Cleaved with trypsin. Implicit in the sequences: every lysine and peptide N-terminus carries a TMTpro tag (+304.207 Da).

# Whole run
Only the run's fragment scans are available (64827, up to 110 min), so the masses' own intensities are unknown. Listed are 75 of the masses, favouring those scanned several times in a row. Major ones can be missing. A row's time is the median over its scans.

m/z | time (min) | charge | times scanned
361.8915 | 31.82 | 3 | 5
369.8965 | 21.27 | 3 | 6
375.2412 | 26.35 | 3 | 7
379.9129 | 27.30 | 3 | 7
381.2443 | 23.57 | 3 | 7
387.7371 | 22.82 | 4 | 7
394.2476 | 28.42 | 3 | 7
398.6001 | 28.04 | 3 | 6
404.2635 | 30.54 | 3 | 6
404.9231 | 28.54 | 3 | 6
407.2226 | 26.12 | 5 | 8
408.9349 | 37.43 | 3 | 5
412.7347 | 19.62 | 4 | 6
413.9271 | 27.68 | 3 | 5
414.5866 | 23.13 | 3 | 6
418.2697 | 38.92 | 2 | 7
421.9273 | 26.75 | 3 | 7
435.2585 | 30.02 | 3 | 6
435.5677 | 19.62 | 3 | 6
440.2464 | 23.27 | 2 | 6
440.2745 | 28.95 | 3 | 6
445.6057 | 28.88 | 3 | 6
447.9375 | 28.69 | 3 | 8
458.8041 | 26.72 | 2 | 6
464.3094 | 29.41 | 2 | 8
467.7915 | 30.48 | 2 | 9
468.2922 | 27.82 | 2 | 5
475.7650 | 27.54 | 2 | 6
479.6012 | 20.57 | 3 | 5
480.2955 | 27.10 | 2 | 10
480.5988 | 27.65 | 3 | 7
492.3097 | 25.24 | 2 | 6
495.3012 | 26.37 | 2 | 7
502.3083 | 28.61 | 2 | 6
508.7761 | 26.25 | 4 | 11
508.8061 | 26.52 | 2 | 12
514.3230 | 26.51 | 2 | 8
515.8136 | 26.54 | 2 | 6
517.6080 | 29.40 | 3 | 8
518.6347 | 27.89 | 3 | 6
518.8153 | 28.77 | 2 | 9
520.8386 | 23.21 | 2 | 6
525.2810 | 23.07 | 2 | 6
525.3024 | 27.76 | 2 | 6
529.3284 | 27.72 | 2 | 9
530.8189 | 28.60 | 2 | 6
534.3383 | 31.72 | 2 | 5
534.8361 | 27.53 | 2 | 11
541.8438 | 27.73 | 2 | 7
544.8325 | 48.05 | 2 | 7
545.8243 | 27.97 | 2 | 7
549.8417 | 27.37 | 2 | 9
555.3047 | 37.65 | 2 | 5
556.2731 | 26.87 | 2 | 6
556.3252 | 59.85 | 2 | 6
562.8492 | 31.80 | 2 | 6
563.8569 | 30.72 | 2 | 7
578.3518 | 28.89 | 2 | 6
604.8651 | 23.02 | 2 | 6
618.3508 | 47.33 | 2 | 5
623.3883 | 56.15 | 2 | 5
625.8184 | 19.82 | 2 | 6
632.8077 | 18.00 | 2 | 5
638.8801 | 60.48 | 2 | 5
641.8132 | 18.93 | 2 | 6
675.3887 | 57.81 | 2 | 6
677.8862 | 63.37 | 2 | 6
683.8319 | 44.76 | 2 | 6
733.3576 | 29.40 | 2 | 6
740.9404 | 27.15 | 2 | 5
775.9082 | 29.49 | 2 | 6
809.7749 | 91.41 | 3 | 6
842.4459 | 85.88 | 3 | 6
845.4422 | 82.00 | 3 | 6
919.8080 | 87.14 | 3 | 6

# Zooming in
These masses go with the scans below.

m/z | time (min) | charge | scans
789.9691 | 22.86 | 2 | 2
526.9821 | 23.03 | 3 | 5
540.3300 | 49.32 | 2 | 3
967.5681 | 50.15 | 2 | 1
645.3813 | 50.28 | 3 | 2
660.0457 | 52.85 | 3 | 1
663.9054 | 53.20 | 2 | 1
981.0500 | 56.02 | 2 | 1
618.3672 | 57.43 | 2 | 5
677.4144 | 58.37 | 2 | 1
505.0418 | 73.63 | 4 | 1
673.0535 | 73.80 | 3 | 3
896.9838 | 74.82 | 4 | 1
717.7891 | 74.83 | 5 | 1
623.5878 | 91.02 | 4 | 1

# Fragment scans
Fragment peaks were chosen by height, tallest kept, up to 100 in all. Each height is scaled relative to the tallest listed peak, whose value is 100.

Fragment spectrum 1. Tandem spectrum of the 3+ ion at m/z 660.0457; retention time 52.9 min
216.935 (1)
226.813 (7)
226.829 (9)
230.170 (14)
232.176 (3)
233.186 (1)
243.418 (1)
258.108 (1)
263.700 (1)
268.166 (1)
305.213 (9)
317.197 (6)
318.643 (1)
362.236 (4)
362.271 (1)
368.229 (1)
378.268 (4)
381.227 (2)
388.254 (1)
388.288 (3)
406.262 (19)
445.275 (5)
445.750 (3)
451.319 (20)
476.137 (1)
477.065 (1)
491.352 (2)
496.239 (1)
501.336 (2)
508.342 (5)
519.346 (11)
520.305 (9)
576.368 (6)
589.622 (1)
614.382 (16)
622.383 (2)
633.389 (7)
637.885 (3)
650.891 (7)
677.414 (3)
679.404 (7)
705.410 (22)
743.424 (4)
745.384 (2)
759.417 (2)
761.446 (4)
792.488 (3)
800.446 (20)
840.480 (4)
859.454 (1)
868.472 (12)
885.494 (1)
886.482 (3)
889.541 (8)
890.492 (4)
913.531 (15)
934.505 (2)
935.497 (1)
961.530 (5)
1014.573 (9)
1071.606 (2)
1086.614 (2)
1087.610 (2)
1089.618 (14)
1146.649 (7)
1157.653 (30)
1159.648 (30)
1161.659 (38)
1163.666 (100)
Possible sequences: {"TNLQEAQPLGNGK": "99%"}
Labelled peaks: {"451.319": "y1", "508.342": "y2", "622.383": "y3", "679.404": "y4", "792.488": "y5", "889.541": "y6", "445.275": "y6(2+)", "406.262": "b1", "520.305": "b2", "633.389": "b3", "761.446": "b4", "890.492": "b5", "961.530": "b6", "1071.606": "y8-NH3", "378.268": "a1", "305.213": "cleaved tag"}

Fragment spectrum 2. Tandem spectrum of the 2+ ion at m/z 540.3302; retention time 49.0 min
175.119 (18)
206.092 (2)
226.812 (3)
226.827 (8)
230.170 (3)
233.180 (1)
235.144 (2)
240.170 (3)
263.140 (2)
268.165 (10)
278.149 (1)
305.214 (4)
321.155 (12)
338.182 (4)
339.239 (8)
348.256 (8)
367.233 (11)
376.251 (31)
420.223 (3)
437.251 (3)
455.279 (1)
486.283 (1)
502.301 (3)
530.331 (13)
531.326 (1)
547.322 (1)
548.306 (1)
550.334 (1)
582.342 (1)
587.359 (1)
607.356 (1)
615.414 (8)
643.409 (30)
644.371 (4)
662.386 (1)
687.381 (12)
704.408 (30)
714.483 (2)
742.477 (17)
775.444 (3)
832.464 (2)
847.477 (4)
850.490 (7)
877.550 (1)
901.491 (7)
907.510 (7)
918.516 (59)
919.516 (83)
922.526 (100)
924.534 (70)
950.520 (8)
Possible sequences: {"APGIVYR": "99%"}
Labelled peaks: {"175.119": "y1", "338.182": "y2", "437.251": "y3", "550.334": "y4", "607.356": "y5", "704.408": "y6", "376.251": "b1", "643.409": "b4", "742.477": "b5", "321.155": "y2-NH3", "420.223": "y3-NH3", "687.381": "y6-NH3", "348.256": "a1", "615.414": "a4", "714.483": "a5", "531.326": "parent-H2O(2+)", "268.165": "int. PGI", "367.233": "int. PGIV", "305.214": "cleaved tag"}

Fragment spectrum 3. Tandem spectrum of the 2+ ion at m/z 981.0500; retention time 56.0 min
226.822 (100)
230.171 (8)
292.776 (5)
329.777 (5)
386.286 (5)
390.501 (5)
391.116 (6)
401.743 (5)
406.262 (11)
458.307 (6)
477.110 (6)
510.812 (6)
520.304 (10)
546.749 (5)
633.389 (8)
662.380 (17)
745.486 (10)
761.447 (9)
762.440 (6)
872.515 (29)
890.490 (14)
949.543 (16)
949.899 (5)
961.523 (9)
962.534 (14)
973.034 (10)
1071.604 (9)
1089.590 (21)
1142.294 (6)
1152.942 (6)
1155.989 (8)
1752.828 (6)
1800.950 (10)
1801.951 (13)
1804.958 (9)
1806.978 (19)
Compared with scan 1, the neutral mass is about 17.03 Da lighter. The peaks in common include scan 1's b1, b2, b3, b4, b5 and b6. Shifted by that mass: scan 1's y4 to 662.380, y6 to 872.515.
Possible sequences: {"TNLQEAQPLGN(-17.03)GK": "70%"}
Labelled peaks: {"662.380": "y4", "872.515": "y6", "1071.604": "y8", "406.262": "b1", "520.304": "b2", "633.389": "b3", "761.447": "b4", "890.490": "b5", "961.523": "b6", "1089.590": "b7"}

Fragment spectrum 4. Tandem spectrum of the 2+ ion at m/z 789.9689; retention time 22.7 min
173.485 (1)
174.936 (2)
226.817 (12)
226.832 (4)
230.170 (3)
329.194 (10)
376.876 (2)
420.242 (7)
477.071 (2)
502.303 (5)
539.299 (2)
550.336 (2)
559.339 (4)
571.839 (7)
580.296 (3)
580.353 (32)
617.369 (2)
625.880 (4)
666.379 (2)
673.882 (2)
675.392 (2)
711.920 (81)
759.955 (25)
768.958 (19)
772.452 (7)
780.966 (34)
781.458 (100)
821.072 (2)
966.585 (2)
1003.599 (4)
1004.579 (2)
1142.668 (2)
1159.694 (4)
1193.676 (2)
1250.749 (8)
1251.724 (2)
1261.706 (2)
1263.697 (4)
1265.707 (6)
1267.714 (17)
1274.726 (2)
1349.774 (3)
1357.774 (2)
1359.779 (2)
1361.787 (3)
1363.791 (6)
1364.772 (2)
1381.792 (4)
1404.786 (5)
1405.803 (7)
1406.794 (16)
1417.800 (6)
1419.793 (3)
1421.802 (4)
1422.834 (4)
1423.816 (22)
Possible sequences: {"DKNQRPGR": "60%"}
Labelled peaks: {"329.194": "y3", "1159.694": "y7", "580.353": "y7(2+)", "420.242": "b1", "966.585": "b3", "1250.749": "b5", "625.880": "b5(2+)", "1142.668": "y7-NH3", "571.839": "y7-NH3(2+)", "617.369": "b5-NH3(2+)", "780.966": "parent-H2O(2+)", "781.458": "parent-NH3(2+)"}

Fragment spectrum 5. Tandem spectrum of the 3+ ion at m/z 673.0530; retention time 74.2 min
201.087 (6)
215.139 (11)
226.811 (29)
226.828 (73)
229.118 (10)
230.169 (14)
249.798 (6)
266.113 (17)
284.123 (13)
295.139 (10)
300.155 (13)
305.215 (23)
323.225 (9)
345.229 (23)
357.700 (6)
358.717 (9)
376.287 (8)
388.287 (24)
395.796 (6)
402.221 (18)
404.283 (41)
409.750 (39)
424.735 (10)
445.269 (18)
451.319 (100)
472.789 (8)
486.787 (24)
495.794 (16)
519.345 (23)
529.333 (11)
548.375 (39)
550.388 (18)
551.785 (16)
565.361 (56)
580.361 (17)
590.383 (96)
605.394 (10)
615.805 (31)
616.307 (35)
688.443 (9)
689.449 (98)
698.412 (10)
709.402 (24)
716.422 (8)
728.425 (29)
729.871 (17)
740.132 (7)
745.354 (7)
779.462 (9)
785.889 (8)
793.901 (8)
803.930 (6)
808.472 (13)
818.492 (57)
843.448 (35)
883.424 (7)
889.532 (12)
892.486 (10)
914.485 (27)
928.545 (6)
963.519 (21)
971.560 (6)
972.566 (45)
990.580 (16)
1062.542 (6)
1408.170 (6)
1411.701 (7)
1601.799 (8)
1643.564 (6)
Possible sequences: {"TIAVEATLADYNK": "99%"}
Labelled peaks: {"451.319": "y1", "565.361": "y2", "728.425": "y3", "843.448": "y4", "914.485": "y5", "519.345": "b2", "590.383": "b3", "689.449": "b4", "818.492": "b5", "889.532": "b6", "990.580": "b7", "972.566": "b7-H2O", "201.087": "int. EA", "215.139": "int. TL", "229.118": "int. VE", "300.155": "int. AVE", "305.215": "cleaved tag"}

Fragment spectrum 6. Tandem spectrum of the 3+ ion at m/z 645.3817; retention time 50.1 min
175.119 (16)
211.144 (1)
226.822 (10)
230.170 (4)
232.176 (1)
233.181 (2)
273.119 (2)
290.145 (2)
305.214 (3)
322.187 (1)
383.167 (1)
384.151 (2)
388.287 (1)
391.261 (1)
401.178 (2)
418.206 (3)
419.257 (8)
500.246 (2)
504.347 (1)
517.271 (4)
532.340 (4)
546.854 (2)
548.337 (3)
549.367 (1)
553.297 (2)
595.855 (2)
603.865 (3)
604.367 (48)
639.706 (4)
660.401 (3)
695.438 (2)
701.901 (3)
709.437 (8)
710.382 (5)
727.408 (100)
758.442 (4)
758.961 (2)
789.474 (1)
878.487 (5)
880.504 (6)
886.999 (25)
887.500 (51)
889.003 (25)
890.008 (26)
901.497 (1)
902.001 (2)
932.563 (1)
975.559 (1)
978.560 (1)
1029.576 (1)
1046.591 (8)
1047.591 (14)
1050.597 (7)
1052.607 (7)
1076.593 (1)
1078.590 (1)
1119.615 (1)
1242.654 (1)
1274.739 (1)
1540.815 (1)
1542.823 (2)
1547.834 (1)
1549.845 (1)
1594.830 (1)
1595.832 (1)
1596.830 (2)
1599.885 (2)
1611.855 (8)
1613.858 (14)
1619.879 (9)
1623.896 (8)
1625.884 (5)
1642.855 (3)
Possible sequences: {"NLQKDPIVQDR": "99%"}
Labelled peaks: {"175.119": "y1", "290.145": "y2", "418.206": "y3", "517.271": "y4", "727.408": "y6", "1274.739": "y8", "701.901": "y9(2+)", "758.442": "y10(2+)", "419.257": "b1", "532.340": "b2", "660.401": "b3", "546.854": "b4(2+)", "604.367": "b5(2+)", "709.437": "b7(2+)", "880.504": "b10(2+)", "273.119": "y2-NH3", "401.178": "y3-NH3", "500.246": "y4-NH3", "710.382": "y6-NH3", "595.855": "b5-NH3(2+)", "391.261": "a1", "504.347": "a2", "639.706": "parent-NH3(3+)", "211.144": "int. PI", "548.337": "int. KD", "553.297": "int. PIVQD", "789.474": "int. LQKD", "305.214": "cleaved tag"}

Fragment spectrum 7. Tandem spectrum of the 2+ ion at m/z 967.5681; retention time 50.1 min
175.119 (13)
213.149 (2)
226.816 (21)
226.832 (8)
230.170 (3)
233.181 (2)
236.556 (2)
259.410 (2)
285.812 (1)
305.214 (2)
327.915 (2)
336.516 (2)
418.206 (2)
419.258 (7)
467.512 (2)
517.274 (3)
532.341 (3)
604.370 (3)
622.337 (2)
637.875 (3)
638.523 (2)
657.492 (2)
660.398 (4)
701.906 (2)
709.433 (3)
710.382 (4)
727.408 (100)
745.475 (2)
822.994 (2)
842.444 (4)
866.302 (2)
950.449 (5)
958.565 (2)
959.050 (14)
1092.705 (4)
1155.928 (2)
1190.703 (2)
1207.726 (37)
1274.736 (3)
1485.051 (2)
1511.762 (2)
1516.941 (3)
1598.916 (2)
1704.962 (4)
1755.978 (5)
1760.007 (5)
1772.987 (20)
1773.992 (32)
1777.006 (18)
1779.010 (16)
Same neutral mass as scan 6, at another charge and at about the same time. Shared peaks include that scan's b5(2+), b7(2+), y1, y3, y4, y6, y8 and y9(2+).
Possible sequences: {"NLQKDPIVQDR": "99%"}
Labelled peaks: {"175.119": "y1", "418.206": "y3", "517.274": "y4", "727.408": "y6", "842.444": "y7", "1274.736": "y8", "637.875": "y8(2+)", "701.906": "y9(2+)", "419.258": "b1", "532.341": "b2", "660.398": "b3", "1092.705": "b4", "1207.726": "b5", "604.370": "b5(2+)", "709.433": "b7(2+)", "1516.941": "b8", "822.994": "b9(2+)", "1760.007": "b10", "710.382": "y6-NH3", "1190.703": "b5-NH3", "958.565": "parent-H2O(2+)", "959.050": "parent-NH3(2+)", "305.214": "cleaved tag"}

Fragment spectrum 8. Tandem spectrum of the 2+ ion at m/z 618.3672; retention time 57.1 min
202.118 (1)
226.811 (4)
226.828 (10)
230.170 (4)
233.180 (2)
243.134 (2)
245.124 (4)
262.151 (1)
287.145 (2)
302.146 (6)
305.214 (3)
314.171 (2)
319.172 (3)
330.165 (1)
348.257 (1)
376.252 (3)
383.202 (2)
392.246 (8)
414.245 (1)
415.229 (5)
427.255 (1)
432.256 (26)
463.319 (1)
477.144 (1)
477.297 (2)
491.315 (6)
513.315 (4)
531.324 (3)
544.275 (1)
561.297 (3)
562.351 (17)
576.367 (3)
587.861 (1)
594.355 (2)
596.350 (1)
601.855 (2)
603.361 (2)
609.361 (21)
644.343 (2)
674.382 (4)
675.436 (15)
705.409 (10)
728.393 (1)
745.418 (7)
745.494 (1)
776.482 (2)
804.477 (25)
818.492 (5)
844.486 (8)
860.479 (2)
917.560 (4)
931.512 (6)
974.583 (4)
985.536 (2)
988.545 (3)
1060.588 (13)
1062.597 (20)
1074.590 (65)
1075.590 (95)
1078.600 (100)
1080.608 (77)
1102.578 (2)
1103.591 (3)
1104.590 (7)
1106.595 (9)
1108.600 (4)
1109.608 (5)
Possible sequences: {"SVALELGSR": "99%"}
Labelled peaks: {"262.151": "y2", "319.172": "y3", "432.256": "y4", "561.297": "y5", "674.382": "y6", "745.418": "y7", "844.486": "y8", "392.246": "b1", "491.315": "b2", "562.351": "b3", "675.436": "b4", "804.477": "b5", "917.560": "b6", "974.583": "b7", "245.124": "y2-NH3", "302.146": "y3-NH3", "414.245": "y4-H2O", "415.229": "y4-NH3", "544.275": "y5-NH3", "728.393": "y7-NH3", "463.319": "a2", "776.482": "a5", "609.361": "parent-H2O(2+)", "314.171": "int. ALE", "427.255": "int. ALEL", "305.214": "cleaved tag"}

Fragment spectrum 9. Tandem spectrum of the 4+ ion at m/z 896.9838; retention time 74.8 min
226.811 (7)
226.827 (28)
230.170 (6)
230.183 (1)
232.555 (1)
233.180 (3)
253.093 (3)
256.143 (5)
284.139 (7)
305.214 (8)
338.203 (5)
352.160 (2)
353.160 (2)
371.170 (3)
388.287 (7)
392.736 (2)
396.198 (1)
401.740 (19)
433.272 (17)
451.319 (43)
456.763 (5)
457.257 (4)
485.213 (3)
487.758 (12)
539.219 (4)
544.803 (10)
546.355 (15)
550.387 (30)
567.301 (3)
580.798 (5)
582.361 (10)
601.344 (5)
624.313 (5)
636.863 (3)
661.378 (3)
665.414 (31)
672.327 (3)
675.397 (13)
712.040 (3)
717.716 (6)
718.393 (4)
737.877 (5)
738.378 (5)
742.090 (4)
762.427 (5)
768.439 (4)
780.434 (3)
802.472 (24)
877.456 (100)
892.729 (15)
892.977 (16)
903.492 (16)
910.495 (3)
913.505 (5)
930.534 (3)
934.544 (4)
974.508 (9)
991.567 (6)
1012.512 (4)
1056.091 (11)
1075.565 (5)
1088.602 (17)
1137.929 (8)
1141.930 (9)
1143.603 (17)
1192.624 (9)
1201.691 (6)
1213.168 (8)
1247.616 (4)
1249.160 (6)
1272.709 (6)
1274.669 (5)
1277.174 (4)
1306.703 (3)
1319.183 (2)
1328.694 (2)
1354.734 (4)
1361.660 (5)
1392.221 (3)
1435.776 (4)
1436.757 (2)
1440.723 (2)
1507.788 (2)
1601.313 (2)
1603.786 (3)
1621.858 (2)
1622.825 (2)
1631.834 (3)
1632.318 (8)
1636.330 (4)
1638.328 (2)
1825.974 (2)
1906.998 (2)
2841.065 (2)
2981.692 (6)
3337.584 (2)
Possible sequences: {"QLESDPWSNIENKYAIGTQHDVK": "99%"}
Labelled peaks: {"451.319": "y1", "550.387": "y2", "665.414": "y3", "802.472": "y4", "401.740": "y4(2+)", "930.534": "y5", "1088.602": "y7", "544.803": "y7(2+)", "1201.691": "y8", "601.344": "y8(2+)", "1272.709": "y9", "636.863": "y9(2+)", "1435.776": "y10", "718.393": "y10(2+)", "934.544": "y11(2+)", "991.567": "y12(2+)", "661.378": "y12(3+)", "1056.091": "y13(2+)", "742.090": "y14(3+)", "1213.168": "y16(2+)", "1354.734": "y18(2+)", "903.492": "y18(3+)", "433.272": "b1", "546.355": "b2", "675.397": "b3", "762.427": "b4", "877.456": "b5", "974.508": "b6", "1247.616": "b8", "1361.660": "b9", "1603.786": "b11", "1075.565": "b13(2+)", "1192.624": "b15(2+)", "1249.160": "b16(2+)", "1392.221": "b19(2+)", "1012.512": "b21(3+)", "392.736": "y4-H2O(2+)", "913.505": "y5-NH3", "456.763": "y5-H2O(2+)", "457.257": "y5-NH3(2+)", "1319.183": "b18-H2O(2+)", "892.729": "parent-NH3(4+)", "253.093": "int. HD", "256.143": "int. PW-CO", "284.139": "int. PW", "352.160": "int. HDV", "353.160": "int. PWS-H2O", "371.170": "int. PWS", "485.213": "int. PWSN", "305.214": "cleaved tag", "892.977": "parent-NH3(4+) isotope"}

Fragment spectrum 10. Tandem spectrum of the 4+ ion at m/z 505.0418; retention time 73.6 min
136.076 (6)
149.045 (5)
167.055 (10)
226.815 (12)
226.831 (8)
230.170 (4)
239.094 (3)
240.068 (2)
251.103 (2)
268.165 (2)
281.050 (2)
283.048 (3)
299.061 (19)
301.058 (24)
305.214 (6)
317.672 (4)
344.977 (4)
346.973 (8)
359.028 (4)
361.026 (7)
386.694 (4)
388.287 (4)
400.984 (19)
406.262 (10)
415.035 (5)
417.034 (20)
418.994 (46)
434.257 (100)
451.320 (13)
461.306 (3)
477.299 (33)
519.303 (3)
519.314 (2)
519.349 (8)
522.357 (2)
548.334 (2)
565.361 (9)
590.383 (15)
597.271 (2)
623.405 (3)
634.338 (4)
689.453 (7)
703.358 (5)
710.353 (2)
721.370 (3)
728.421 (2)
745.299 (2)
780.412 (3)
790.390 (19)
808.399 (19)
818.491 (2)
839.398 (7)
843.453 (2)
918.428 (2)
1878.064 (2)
The same neutral mass as scan 5, in a different charge state. Recurring here: that scan's b2, b3, b4, b5, y1, y2, y3 and y4.
Possible sequences: {"TIAVEATLADYNK": "90%"}
Labelled peaks: {"451.320": "y1", "565.361": "y2", "728.421": "y3", "843.453": "y4", "406.262": "b1", "519.349": "b2", "590.383": "b3", "689.453": "b4", "818.491": "b5", "548.334": "y2-NH3", "136.076": "Y immonium", "305.214": "cleaved tag"}

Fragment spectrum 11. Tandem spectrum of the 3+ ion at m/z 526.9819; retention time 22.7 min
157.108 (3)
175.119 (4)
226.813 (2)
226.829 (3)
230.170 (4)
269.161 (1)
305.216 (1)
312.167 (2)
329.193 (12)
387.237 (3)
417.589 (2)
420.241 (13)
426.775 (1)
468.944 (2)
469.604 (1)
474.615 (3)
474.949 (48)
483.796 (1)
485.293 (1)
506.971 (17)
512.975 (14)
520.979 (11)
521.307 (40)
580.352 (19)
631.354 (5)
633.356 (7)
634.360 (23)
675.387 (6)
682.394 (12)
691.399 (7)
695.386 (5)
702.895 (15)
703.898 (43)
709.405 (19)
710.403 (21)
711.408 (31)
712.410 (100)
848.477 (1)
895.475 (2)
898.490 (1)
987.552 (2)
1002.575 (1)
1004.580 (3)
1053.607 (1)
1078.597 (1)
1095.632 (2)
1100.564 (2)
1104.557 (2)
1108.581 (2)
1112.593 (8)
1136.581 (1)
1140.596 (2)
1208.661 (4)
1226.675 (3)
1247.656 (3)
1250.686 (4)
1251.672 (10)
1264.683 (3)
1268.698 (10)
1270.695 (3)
Possible sequences: {"DKNQRPGR": "99%"}
Labelled peaks: {"175.119": "y1", "329.193": "y3", "485.293": "y4", "580.352": "y7(2+)", "387.237": "y7(3+)", "420.241": "b1", "426.775": "b2(2+)", "483.796": "b3(2+)", "157.108": "y1-H2O", "312.167": "y3-NH3", "520.979": "parent-H2O(3+)", "521.307": "parent-NH3(3+)", "305.216": "cleaved tag"}

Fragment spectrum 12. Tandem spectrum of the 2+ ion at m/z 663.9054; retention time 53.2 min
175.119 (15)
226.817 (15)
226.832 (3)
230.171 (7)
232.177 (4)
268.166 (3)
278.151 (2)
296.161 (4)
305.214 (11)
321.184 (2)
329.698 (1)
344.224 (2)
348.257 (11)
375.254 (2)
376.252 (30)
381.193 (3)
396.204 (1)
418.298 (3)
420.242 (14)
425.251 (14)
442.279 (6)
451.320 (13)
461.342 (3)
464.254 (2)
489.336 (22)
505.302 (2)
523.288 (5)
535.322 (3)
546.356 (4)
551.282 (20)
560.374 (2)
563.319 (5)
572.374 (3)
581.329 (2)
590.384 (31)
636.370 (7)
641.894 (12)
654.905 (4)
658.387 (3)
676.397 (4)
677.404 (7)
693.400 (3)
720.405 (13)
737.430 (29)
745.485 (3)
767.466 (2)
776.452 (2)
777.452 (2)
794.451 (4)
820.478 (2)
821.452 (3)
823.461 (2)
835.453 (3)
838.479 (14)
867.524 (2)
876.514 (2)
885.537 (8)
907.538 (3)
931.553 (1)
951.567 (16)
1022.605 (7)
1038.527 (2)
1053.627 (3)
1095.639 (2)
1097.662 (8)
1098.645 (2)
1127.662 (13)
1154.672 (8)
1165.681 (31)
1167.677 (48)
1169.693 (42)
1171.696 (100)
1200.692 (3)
Possible sequences: {"AITPPTPAVR": "99%"}
Labelled peaks: {"175.119": "y1", "442.279": "y4", "737.430": "y7", "838.479": "y8", "951.567": "y9", "376.252": "b1", "489.336": "b2", "590.384": "b3", "885.537": "b6", "1053.627": "b8", "425.251": "y4-NH3", "720.405": "y7-NH3", "821.452": "y8-NH3", "572.374": "b3-H2O", "867.524": "b6-H2O", "348.257": "a1", "461.342": "a2", "654.905": "parent-H2O(2+)", "268.166": "int. PAV", "278.151": "int. TPP-H2O", "296.161": "int. TPP", "464.254": "int. PPTPA", "563.319": "int. PPTPAV", "305.214": "cleaved tag"}

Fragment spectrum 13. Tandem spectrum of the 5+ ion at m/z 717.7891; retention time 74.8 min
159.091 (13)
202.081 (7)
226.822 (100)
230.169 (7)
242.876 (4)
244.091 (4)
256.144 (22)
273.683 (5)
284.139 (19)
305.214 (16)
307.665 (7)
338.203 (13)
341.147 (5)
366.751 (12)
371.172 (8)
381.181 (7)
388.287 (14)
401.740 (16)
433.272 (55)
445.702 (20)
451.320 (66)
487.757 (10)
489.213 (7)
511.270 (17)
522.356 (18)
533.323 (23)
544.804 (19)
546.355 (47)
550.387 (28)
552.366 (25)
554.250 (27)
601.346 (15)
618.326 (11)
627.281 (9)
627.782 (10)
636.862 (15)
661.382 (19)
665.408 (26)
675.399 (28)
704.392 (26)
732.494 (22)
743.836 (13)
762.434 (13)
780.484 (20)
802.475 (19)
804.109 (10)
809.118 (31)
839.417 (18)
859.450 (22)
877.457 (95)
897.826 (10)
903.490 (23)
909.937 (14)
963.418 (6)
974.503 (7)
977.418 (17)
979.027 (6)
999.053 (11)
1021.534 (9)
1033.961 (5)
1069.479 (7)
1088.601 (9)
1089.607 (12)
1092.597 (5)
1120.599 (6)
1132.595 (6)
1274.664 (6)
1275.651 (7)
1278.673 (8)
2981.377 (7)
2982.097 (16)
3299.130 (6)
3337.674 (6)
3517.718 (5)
The same neutral mass as scan 9, in a different charge state and at about the same time. The peaks in common include that scan's y4, y4(2+), y7, y7(2+), y8(2+), y9(2+), y12(3+) and y18(3+).
Possible sequences: {"QLESDPWSNIENKYAIGTQHDVK": "99%"}
Labelled peaks: {"451.320": "y1", "550.387": "y2", "665.408": "y3", "802.475": "y4", "401.740": "y4(2+)", "1088.601": "y7", "544.804": "y7(2+)", "601.346": "y8(2+)", "636.862": "y9(2+)", "661.382": "y12(3+)", "704.392": "y13(3+)", "809.118": "y16(3+)", "903.490": "y18(3+)", "433.272": "b1", "546.355": "b2", "675.399": "b3", "762.434": "b4", "877.457": "b5", "974.503": "b6", "859.450": "b5-H2O", "202.081": "int. SN", "244.091": "int. EN", "256.144": "int. PW-CO", "284.139": "int. PW", "371.172": "int. PWS", "159.091": "W immonium", "305.214": "cleaved tag"}

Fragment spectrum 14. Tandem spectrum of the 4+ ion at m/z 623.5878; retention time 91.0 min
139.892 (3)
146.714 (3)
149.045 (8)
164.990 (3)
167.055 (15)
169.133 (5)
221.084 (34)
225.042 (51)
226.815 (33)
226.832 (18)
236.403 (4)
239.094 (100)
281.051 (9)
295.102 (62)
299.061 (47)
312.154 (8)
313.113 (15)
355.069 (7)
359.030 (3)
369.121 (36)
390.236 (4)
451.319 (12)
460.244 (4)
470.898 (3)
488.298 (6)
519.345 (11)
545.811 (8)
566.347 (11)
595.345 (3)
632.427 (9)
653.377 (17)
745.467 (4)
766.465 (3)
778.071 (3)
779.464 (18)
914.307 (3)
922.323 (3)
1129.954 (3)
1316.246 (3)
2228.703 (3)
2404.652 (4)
Possible sequences: {"TIIM(+15.99)PVDVFEMELSDK": "90%"}
Labelled peaks: {"451.319": "y1", "566.347": "y2", "653.377": "y3", "766.465": "y4", "519.345": "b2", "632.427": "b3", "779.464": "b4"}

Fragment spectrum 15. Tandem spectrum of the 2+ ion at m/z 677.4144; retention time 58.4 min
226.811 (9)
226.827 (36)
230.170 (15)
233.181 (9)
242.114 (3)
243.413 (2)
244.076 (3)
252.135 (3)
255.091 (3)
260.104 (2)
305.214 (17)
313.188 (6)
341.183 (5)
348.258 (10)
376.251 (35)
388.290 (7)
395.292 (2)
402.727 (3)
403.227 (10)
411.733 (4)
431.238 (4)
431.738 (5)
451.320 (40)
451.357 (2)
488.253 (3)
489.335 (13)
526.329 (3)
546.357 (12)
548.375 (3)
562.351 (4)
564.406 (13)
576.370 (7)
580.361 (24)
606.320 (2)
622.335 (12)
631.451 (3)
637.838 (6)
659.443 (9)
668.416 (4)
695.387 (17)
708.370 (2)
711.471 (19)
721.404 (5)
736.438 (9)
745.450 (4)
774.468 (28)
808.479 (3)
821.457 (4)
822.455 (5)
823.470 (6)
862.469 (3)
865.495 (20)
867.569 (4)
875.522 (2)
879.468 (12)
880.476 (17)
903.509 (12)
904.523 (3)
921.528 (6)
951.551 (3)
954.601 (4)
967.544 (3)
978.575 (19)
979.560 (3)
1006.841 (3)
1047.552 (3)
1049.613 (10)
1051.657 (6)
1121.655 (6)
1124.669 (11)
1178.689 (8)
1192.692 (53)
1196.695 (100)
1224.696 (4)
Possible sequences: {"ALGLDEK": "99%"}
Labelled peaks: {"451.320": "y1", "580.361": "y2", "695.387": "y3", "808.479": "y4", "865.495": "y5", "978.575": "y6", "376.251": "b1", "489.335": "b2", "546.357": "b3", "659.443": "b4", "774.468": "b5", "903.509": "b6", "562.351": "y2-H2O", "348.258": "a1", "875.522": "a6", "668.416": "parent-H2O(2+)", "305.214": "cleaved tag"}

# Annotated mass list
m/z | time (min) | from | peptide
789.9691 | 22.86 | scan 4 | DKNQRPGR (uncertain)
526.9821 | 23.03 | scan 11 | DKNQRPGR
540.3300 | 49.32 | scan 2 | APGIVYR
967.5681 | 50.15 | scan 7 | NLQKDPIVQDR
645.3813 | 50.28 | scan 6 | NLQKDPIVQDR
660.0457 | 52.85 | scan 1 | TNLQEAQPLGNGK
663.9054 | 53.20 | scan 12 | AITPPTPAVR
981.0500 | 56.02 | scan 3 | TNLQEAQPLGN(-17.03)GK (uncertain)
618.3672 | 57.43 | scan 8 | SVALELGSR
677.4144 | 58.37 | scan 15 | ALGLDEK
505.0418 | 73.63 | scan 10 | TIAVEATLADYNK
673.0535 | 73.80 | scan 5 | TIAVEATLADYNK
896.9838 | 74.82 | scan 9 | QLESDPWSNIENKYAIGTQHDVK
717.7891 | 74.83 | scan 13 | QLESDPWSNIENKYAIGTQHDVK
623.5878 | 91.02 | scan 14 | TIIM(+15.99)PVDVFEMELSDK